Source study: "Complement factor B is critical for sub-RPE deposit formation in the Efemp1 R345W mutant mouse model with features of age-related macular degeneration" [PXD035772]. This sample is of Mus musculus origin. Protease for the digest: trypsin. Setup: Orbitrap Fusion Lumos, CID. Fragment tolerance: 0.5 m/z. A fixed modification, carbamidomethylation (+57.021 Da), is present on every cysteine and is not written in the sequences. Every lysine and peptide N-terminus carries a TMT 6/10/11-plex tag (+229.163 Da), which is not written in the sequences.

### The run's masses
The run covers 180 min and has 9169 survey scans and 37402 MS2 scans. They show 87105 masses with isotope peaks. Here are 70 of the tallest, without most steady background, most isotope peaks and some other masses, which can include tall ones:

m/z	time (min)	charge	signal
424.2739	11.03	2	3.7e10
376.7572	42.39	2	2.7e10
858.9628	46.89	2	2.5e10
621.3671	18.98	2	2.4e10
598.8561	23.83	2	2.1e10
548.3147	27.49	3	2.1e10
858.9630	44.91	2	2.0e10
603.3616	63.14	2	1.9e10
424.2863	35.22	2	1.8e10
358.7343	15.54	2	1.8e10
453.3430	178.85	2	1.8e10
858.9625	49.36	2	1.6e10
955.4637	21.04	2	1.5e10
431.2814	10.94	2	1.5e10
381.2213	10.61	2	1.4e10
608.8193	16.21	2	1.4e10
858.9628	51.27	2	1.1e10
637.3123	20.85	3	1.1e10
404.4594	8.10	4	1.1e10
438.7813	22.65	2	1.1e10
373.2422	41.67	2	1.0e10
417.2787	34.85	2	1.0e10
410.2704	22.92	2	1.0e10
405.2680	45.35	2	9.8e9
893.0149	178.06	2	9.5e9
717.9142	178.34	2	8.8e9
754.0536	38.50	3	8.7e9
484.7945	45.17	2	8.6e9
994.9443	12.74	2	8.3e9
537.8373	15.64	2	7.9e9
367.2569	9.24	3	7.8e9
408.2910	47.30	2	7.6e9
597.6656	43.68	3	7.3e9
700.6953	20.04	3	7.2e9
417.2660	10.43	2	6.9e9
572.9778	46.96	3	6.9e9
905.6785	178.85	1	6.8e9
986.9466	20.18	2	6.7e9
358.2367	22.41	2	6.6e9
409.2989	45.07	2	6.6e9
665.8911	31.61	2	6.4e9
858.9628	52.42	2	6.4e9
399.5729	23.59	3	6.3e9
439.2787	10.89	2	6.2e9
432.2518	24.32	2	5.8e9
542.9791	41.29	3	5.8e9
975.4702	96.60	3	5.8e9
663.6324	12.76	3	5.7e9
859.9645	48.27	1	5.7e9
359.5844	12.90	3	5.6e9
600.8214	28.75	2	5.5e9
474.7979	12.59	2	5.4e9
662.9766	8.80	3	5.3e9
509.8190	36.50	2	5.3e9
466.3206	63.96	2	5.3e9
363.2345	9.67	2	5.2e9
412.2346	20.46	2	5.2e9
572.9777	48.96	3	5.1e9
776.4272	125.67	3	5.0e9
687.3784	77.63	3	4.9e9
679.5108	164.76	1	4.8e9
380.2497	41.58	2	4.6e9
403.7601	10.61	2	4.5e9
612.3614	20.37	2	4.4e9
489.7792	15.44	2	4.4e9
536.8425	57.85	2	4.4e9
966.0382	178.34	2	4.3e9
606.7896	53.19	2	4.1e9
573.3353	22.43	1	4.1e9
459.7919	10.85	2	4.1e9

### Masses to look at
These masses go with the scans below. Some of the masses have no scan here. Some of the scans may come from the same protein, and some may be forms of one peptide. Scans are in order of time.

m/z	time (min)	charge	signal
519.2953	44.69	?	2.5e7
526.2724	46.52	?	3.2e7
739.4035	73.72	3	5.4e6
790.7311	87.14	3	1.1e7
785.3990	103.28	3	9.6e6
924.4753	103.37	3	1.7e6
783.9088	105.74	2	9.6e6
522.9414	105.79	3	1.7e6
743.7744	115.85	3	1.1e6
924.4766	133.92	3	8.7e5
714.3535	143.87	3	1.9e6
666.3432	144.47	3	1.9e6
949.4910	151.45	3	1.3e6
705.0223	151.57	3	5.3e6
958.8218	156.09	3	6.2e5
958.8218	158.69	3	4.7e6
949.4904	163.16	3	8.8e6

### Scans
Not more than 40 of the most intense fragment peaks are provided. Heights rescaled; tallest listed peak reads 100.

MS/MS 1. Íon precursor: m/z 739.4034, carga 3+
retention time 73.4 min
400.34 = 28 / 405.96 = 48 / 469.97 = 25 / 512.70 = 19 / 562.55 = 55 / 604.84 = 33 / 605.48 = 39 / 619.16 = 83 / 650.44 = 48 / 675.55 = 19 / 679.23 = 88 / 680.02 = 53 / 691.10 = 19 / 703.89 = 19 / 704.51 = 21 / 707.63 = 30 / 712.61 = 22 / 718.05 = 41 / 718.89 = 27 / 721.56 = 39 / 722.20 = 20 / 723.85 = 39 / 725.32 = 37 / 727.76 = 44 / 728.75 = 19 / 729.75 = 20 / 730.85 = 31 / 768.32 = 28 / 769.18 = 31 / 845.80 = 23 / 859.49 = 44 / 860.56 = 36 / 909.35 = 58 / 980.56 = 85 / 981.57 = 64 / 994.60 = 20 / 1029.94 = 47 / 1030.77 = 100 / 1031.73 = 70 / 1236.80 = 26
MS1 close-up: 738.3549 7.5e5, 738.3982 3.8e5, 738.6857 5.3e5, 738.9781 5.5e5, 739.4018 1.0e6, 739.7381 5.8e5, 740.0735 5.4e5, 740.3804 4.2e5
Peak labels: 400.34 = b2, 469.97 = b7^2+, 562.55 = b9^2+, 619.16 = b10^2+, 675.55 = b11^2+, 703.89 = b12^2+, 704.51 = y14^2+, 845.80 = b15^2+, 909.35 = y18^2+, 980.56 = y10, 981.57 = y10 13C, 1236.80 = b10
Candidate sequences:
1) GIPVRGEQGIP(ox)GP(ox)P(ox)GPTGPR	very low
2) GIPVRGEQGIP(ox)GPP(ox)GP(ox)TGPR	very low
3) GIPVRGEQGIP(ox)GPP(ox)GPTGP(ox)R	very low
Same sequence; the site is what is uncertain.
From: Collagen alpha-1(X) chain (Col10a1, Q05306), if the peptide is right

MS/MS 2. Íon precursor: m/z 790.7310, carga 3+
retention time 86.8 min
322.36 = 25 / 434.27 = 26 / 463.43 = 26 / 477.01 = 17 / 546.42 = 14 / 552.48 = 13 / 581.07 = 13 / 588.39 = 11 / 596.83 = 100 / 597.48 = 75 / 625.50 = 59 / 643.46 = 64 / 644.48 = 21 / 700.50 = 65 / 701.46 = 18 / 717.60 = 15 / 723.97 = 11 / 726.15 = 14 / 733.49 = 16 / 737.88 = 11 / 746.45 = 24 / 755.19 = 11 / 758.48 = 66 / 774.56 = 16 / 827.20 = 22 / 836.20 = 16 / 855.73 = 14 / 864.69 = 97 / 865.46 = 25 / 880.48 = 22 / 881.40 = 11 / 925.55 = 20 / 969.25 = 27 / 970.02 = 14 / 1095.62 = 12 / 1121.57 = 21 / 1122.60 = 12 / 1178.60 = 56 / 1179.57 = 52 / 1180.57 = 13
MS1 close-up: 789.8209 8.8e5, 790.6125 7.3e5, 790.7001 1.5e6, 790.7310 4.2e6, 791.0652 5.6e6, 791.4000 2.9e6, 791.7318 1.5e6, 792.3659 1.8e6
Peak labels: 322.36 = y4^2+, 434.27 = b2, 463.43 = y7^2+, 546.42 = y3, 581.07 = b10-H2O^2+, 596.83 = y10^2+, 625.50 = y11^2+, 643.46 = y4, 644.48 = y4 13C, 700.50 = y5, 701.46 = y5 13C, 717.60 = y13^2+, 733.49 = b5, 836.20 = b15^2+, 864.69 = b16^2+, 880.48 = b6, 881.40 = b6 13C, 925.55 = y7, 969.25 = y18^2+, 1095.62 = y9, 1121.57 = b9, 1122.60 = b9 13C, 1178.60 = b10, 1179.57 = b10 13C
Candidate sequences:
1) GFP(ox)GEM(ox)GPSGPP(ox)GPQGPP(ox)GK	medium
From: Collagen alpha-1(X) chain (Col10a1, Q05306), if the peptide is right

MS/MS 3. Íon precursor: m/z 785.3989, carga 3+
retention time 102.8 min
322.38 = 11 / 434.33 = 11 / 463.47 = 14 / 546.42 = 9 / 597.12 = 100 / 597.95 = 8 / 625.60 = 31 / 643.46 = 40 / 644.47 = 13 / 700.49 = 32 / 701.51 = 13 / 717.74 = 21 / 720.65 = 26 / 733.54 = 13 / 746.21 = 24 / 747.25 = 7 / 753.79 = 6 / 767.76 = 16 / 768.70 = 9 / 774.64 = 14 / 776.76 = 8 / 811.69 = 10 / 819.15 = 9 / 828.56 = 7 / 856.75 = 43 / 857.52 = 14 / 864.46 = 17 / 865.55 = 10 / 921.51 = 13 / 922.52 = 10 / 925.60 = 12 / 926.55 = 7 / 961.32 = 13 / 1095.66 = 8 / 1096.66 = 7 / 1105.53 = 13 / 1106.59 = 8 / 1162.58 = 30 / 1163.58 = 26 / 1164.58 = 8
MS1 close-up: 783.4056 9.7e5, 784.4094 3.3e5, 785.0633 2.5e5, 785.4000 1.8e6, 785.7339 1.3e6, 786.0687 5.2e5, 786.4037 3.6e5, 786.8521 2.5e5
Peak labels: 322.38 = y4^2+, 434.33 = b2, 463.47 = y7^2+, 546.42 = y3, 597.12 = y10^2+, 625.60 = y11^2+, 643.46 = y4, 644.47 = y4 13C, 700.49 = y5, 701.51 = y5 13C, 717.74 = y13^2+, 733.54 = b5, 746.21 = y14^2+, 811.69 = y15^2+, 819.15 = b15-H2O^2+, 828.56 = y6, 856.75 = b16^2+, 864.46 = b6, 865.55 = b6 13C, 921.51 = b7, 925.60 = y7, 926.55 = y7 13C, 961.32 = y18^2+ or b18^2+, 1095.66 = y9, 1105.53 = b9, 1106.59 = b9 13C, 1162.58 = b10, 1163.58 = b10 13C
Candidate sequences:
1) GFP(ox)GEMGPSGPP(ox)GPQGPP(ox)GK	medium
From: Collagen alpha-1(X) chain (Col10a1, Q05306), if the peptide is right

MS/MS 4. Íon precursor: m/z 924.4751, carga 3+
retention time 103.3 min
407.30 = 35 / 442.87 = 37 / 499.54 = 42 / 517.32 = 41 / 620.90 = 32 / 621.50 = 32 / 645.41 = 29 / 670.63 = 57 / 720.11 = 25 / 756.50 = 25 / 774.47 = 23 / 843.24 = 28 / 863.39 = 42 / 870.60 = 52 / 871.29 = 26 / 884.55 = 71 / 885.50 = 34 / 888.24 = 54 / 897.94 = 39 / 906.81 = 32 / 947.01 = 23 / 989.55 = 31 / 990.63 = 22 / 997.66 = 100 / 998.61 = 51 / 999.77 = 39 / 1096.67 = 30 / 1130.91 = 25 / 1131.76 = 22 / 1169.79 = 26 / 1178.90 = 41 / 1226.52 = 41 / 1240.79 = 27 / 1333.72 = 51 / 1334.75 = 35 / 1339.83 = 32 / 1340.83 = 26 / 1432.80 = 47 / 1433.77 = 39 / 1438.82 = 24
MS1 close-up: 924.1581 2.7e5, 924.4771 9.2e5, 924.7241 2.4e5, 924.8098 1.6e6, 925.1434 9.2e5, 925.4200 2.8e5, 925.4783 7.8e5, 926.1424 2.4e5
Peak labels: 517.32 = y4, 645.41 = y5, 670.63 = b12^2+, 720.11 = b13^2+, 756.50 = y6-H2O, 774.47 = y6, 989.55 = y8, 990.63 = y8 13C, 1169.79 = b10 or b21-H2O^2+, 1178.90 = b21^2+, 1240.79 = b11, 1333.72 = y11, 1334.75 = y11 13C, 1339.83 = b12, 1340.83 = b12 13C, 1432.80 = y12, 1433.77 = y12 13C, 1438.82 = b13
Candidate sequences:
1) QGAAQGAIWGAVVDTQNTEQTLQR	fairly high
From: Laminin subunit beta-2 (Lamb2, Q61292)

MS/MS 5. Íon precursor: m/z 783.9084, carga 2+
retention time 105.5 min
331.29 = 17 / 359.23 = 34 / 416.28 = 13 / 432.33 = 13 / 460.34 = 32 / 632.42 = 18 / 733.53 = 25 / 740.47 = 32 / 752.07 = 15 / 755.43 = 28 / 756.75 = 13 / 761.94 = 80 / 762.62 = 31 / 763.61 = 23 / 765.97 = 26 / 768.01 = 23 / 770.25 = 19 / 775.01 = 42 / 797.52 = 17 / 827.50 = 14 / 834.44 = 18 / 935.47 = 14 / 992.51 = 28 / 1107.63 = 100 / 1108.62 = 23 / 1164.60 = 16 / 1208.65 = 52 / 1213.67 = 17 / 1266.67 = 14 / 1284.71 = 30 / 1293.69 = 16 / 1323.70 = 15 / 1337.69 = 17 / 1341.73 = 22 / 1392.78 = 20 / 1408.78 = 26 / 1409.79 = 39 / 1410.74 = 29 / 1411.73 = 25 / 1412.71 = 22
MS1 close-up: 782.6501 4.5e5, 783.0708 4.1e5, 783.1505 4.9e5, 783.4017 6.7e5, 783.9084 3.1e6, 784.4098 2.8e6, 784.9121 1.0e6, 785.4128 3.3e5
Peak labels: 331.29 = a1, 359.23 = b1, 432.33 = a2, 460.34 = b2, 632.42 = y6, 733.53 = y7, 775.01 = prec-H2O^2+, 834.44 = b5, 935.47 = b6, 992.51 = b7, 1107.63 = y10, 1108.62 = y10 13C, 1208.65 = y11, 1293.69 = b10, 1392.78 = b11
Candidate sequences:
1) ETPSW(kyn)TGPGFVR	fairly high
From: Laminin subunit beta-2 (Lamb2, Q61292)

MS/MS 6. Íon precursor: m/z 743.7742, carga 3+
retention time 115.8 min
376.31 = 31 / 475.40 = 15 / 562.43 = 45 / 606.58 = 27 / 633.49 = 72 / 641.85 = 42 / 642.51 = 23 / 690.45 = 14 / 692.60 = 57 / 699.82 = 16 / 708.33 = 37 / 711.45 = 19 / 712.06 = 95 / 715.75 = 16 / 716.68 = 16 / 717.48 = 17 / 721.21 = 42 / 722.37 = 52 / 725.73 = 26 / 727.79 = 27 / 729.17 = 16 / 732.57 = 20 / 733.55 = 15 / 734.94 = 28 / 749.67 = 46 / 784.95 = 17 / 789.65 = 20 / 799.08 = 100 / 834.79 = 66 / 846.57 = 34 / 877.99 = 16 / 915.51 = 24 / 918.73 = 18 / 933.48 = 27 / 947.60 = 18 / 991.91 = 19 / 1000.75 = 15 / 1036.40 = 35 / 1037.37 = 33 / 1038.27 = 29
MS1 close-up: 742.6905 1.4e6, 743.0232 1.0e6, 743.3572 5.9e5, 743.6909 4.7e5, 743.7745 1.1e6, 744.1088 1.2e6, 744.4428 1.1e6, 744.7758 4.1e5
Peak labels: 376.31 = y1, 475.40 = y2, 562.43 = y3, 606.58 = b10^2+, 633.49 = y4, 641.85 = b11^2+, 692.60 = b12^2+, 712.06 = b13-H2O^2+, 721.21 = b13^2+, 732.57 = y5, 749.67 = b14^2+, 789.65 = y6, 799.08 = b15^2+, 834.79 = b16^2+, 846.57 = y7, 877.99 = b17^2+, 918.73 = b18-H2O^2+, 947.60 = y8
Candidate sequences:
1) LAARPYPAAAATGGVASVK	high
From: DNA repair protein complementing XP-A cells homolog (Xpa, Q64267)

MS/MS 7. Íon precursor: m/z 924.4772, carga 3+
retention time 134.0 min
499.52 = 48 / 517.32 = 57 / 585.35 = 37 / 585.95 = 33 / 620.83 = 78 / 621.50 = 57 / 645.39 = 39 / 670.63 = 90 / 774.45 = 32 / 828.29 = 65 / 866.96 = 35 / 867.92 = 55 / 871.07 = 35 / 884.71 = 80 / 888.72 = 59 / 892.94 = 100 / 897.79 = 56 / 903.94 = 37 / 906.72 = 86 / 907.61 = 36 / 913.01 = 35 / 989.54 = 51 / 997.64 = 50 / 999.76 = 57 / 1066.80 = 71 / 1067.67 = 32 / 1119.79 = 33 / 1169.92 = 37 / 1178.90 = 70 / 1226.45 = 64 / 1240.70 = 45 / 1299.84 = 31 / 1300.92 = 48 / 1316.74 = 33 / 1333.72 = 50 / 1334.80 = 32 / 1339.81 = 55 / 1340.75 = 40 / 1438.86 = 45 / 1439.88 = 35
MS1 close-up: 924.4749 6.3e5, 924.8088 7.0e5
The same precursor as scan 4, but 31 min later. The peaks in common include that scan's b12, b12^2+, b13, y4, y5, y6, y8 and y11.
Peak labels: 517.32 = y4, 645.39 = y5, 670.63 = b12^2+, 774.45 = y6, 828.29 = b15^2+, 989.54 = y8, 999.76 = b18^2+, 1178.90 = b21^2+ or y22^2+, 1240.70 = b11, 1333.72 = y11, 1334.80 = y11 13C, 1339.81 = b12, 1340.75 = b12 13C, 1438.86 = b13, 1439.88 = b13 13C
Candidate sequences:
1) QGAAQGAIWGAVVDTQNTEQTLQR	fairly high
From: Laminin subunit beta-2 (Lamb2, Q61292)

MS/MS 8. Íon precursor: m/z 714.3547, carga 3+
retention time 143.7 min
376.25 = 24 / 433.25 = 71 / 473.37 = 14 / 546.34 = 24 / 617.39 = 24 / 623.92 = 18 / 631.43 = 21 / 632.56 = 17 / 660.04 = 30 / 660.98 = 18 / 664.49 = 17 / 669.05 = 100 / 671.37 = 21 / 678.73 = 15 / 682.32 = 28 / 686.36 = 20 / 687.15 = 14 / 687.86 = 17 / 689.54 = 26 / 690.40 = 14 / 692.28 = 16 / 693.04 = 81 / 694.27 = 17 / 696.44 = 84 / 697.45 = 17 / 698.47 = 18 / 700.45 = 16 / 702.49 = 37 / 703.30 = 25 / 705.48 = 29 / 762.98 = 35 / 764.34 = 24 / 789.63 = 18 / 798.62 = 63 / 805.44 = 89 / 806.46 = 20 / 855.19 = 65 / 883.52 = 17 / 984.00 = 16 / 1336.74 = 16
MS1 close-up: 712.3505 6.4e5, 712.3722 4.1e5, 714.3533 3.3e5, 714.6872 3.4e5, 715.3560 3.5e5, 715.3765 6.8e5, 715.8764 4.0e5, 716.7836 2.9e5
Peak labels: 376.25 = y3, 433.25 = y4, 546.34 = y5, 617.39 = y6, 623.92 = b10-H2O^2+, 631.43 = b4, 660.04 = y12-H2O^2+, 669.05 = y12^2+, 689.54 = b11^2+, 700.45 = b5-H2O, 762.98 = b12^2+, 764.34 = y7, 789.63 = b13-H2O^2+, 798.62 = b13^2+, 805.44 = b6, 806.46 = b6 13C, 855.19 = b14^2+, 883.52 = b15^2+, 984.00 = b17^2+, 1336.74 = y12
Candidate sequences:
1) SSLNSSPW(diox)SGLM(ox)ALGNSR	very low
From: Dolichyl-diphosphooligosaccharide--protein glycosyltransferase subunit STT3B (Stt3b, Q3TDQ1), if the peptide is right

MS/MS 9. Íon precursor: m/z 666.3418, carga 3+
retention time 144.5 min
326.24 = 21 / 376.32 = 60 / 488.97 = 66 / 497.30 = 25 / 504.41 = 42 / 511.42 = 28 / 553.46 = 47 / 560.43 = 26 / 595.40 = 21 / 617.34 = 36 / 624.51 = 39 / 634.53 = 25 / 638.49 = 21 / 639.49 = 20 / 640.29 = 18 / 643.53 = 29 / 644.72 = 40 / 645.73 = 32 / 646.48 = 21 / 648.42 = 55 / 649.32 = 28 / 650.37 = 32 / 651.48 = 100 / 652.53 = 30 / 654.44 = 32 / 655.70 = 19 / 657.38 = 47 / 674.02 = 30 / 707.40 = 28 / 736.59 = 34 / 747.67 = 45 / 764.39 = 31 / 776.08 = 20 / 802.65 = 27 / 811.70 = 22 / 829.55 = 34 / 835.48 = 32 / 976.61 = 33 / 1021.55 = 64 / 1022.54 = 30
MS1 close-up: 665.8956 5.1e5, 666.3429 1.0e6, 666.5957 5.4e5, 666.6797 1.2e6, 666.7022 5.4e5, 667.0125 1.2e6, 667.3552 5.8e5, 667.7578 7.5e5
Peak labels: 326.24 = y3^2+, 376.32 = y1, 488.97 = y6^2+, 504.41 = y2, 511.42 = b7^2+, 617.34 = y8^2+, 624.51 = b9^2+, 651.48 = y3, 652.53 = y3 13C, 674.02 = b10^2+, 707.40 = b4, 747.67 = b11^2+, 764.39 = b5, 802.65 = b12-H2O^2+, 811.70 = b12^2+, 976.61 = y6, 1021.55 = b7, 1022.54 = b7 13C
Candidate sequences:
1) DSQFGPCPEVFQK	high
From: DNA mismatch repair protein Msh3 (Msh3, P13705)

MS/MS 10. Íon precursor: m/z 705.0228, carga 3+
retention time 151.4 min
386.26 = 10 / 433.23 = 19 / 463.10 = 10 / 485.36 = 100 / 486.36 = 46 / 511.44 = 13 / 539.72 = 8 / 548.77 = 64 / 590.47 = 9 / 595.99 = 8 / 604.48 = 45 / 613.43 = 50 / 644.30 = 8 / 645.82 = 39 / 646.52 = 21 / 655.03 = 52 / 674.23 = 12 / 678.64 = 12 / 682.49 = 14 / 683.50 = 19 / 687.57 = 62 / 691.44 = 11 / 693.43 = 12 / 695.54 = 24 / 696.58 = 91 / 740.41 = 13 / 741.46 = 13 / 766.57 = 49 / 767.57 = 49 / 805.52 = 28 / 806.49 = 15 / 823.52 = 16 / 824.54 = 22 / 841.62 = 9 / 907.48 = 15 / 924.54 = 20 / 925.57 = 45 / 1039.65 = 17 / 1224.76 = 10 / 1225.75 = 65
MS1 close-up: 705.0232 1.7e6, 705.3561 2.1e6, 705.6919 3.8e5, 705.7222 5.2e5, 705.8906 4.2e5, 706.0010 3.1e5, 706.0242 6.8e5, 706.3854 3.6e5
Peak labels: nothing assigned
Candidate sequences: no reliable match

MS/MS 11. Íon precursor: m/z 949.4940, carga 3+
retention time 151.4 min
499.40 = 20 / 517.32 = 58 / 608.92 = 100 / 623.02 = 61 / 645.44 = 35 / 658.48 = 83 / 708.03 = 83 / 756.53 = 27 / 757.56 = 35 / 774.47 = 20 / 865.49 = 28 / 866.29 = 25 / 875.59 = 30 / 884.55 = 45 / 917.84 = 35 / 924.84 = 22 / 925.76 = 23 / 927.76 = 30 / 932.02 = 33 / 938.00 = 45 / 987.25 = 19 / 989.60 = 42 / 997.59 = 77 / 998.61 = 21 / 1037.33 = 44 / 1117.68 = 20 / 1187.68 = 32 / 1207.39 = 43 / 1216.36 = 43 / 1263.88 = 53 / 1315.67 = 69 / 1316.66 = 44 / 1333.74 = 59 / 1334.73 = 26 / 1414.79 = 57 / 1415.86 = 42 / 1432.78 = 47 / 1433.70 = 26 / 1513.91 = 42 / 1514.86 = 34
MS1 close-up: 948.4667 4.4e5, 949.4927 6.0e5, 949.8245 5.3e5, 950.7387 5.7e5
Against scan 7, this peptide measures about 75.05 Da heavier. The peaks in common include scan 7's y4, y5, y6, y8 and y11. Moved by the same mass, divided by the ion's charge: that scan's b11 to 1315.67 (b12 here), b12 to 1414.79 (b13 here), b12^2+ to 708.03 (b13^2+ here), b13 to 1513.91 (b14 here), b15^2+ to 865.49 (b16^2+ here).
Peak labels: 499.40 = y4-H2O or b9^2+, 517.32 = y4, 645.44 = y5, 658.48 = b12^2+, 708.03 = b13^2+, 756.53 = b6, 757.56 = b14^2+, 774.47 = y6, 865.49 = b16^2+, 875.59 = y7, 884.55 = b8, 925.76 = y16^2+, 989.60 = y8, 997.59 = b9, 998.61 = b9 13C, 1037.33 = b19^2+, 1117.68 = y9, 1187.68 = b10, 1207.39 = b22-H2O^2+, 1216.36 = b22^2+, 1263.88 = b23-H2O^2+, 1315.67 = b12, 1316.66 = b12 13C, 1333.74 = y11, 1334.73 = y11 13C, 1414.79 = b13, 1415.86 = b13 13C, 1432.78 = y12, 1433.70 = y12 13C, 1513.91 = b14, 1514.86 = b14 13C
Candidate sequences:
1) AQGAAQGAIW(kyn)GAVVDTQNTEQTLQR	fairly high
From: Laminin subunit beta-2 (Lamb2, Q61292)

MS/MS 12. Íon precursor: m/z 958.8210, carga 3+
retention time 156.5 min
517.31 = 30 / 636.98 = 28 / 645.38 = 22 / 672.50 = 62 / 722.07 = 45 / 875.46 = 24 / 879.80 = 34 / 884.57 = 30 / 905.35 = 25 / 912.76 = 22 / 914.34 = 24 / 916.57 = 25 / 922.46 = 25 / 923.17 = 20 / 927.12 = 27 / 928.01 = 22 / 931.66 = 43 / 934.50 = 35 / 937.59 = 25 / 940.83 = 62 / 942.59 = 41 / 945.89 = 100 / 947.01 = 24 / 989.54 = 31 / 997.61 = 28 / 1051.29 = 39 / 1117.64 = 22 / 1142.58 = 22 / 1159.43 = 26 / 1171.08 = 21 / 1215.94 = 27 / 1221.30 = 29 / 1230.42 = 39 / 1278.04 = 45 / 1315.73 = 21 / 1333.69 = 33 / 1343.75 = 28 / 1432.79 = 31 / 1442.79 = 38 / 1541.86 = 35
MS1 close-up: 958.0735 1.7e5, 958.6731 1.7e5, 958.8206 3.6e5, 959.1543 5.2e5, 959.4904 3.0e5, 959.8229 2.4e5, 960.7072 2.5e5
Against scan 11, this peptide measures about 27.98 Da heavier. Recurring here: scan 11's b9, y4, y5, y7, y8, y9, y11 and y12. Shifted by that mass, divided by the ion's charge: scan 11's b12 to 1343.75, b12^2+ to 672.50, b13 to 1442.79, b13^2+ to 722.07, b14 to 1541.86.
Peak labels: 517.31 = y4, 636.98 = b11^2+, 645.38 = y5, 672.50 = b12^2+, 722.07 = b13^2+, 875.46 = y7, 879.80 = b16^2+, 884.57 = b8, 934.50 = b17-H2O^2+, 989.54 = y8, 997.61 = b9, 1051.29 = b19^2+, 1117.64 = y9, 1159.43 = y21^2+, 1221.30 = b22-H2O^2+, 1230.42 = b22^2+, 1315.73 = y11-H2O or a12, 1333.69 = y11, 1343.75 = b12, 1432.79 = y12, 1442.79 = b13, 1541.86 = b14
Candidate sequences:
1) AQGAAQGAIW(diox)GAVVDTQNTEQTLQR	fairly high
From: Laminin subunit beta-2 (Lamb2, Q61292)

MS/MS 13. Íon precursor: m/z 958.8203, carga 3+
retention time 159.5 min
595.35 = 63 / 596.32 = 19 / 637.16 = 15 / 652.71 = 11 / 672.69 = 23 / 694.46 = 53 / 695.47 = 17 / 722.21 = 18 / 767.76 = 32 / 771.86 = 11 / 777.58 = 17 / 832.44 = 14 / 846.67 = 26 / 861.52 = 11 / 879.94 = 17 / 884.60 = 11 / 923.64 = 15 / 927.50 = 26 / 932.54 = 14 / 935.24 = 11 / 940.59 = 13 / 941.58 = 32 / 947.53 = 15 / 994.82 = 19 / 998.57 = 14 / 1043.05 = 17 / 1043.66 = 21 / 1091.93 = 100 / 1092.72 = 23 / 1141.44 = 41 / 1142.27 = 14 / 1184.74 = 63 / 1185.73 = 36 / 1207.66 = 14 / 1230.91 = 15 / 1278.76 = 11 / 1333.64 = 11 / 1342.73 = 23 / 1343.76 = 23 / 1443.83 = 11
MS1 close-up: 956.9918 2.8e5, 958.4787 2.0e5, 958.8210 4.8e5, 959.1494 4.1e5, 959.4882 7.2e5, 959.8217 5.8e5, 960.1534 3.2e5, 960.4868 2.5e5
Peak labels: nothing assigned
Candidate sequences: no confident match

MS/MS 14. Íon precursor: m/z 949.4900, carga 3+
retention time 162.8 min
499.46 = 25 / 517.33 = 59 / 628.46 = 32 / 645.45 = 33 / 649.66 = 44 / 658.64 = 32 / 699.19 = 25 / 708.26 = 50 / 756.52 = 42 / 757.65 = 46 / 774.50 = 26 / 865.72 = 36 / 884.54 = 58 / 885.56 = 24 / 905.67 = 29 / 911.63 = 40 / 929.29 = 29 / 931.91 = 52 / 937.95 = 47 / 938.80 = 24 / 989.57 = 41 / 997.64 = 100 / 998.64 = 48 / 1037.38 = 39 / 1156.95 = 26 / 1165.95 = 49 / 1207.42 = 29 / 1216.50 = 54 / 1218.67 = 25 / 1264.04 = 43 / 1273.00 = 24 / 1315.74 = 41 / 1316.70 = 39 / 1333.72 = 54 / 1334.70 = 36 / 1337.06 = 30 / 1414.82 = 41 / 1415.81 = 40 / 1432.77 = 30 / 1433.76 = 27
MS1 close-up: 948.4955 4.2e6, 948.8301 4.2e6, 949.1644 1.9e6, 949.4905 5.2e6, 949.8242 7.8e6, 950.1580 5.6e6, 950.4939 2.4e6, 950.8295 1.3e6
The same precursor as scan 11, but 11 min later. The peaks in common include scan 11's b19^2+, b22^2+, y4, y5, y6, y8, y11 and y12.
Peak labels: 499.46 = y4-H2O or b9^2+, 517.33 = y4, 628.46 = b5, 645.45 = y5, 649.66 = b12-H2O^2+, 658.64 = b12^2+, 699.19 = b13-H2O^2+, 708.26 = b13^2+, 756.52 = b6, 757.65 = b14^2+, 774.50 = y6, 865.72 = b16^2+, 884.54 = b8, 885.56 = b8 13C, 989.57 = y8, 997.64 = b9, 998.64 = b9 13C, 1037.38 = b19^2+, 1165.95 = b21^2+, 1207.42 = b22-H2O^2+, 1216.50 = b22^2+, 1218.67 = y10, 1273.00 = b23^2+, 1315.74 = b12, 1316.70 = b12 13C, 1333.72 = y11, 1334.70 = y11 13C, 1337.06 = b24^2+, 1414.82 = b13, 1415.81 = b13 13C, 1432.77 = y12, 1433.76 = y12 13C
Candidate sequences:
1) AQGAAQGAIW(kyn)GAVVDTQNTEQTLQR	fairly high
From: Laminin subunit beta-2 (Lamb2, Q61292)

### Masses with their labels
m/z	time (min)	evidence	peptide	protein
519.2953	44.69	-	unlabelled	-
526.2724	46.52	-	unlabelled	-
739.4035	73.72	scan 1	GIPVRGEQGIP(ox)GP(ox)P(ox)GPTGPR (only a guess)	Col10a1, if the peptide is right
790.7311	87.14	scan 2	GFP(ox)GEM(ox)GPSGPP(ox)GPQGPP(ox)GK (uncertain)	Col10a1, if the peptide is right
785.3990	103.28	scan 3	GFP(ox)GEMGPSGPP(ox)GPQGPP(ox)GK (uncertain)	Col10a1, if the peptide is right
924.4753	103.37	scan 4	QGAAQGAIWGAVVDTQNTEQTLQR	Lamb2
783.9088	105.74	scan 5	ETPSW(kyn)TGPGFVR	Lamb2
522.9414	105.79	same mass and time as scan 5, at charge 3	ETPSW(kyn)TGPGFVR	Lamb2
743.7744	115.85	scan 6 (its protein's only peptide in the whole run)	LAARPYPAAAATGGVASVK	Xpa (rests on one peptide)
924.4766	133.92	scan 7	QGAAQGAIWGAVVDTQNTEQTLQR	Lamb2
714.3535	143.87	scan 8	SSLNSSPW(diox)SGLM(ox)ALGNSR (only a guess)	Stt3b, if the peptide is right
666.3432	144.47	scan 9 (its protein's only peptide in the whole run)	DSQFGPCPEVFQK	Msh3 (rests on one peptide)
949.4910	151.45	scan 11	AQGAAQGAIW(kyn)GAVVDTQNTEQTLQR	Lamb2
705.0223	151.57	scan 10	unlabelled	-
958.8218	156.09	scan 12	AQGAAQGAIW(diox)GAVVDTQNTEQTLQR	Lamb2
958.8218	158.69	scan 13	unlabelled	-
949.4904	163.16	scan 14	AQGAAQGAIW(kyn)GAVVDTQNTEQTLQR	Lamb2

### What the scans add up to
- Scans 4, 5, 7, 11, 12 and 14: 3 peptides of Laminin subunit beta-2 (Lamb2, Q61292). These scans cover residues 593-604 and 1618-1642 of its 1799 residues.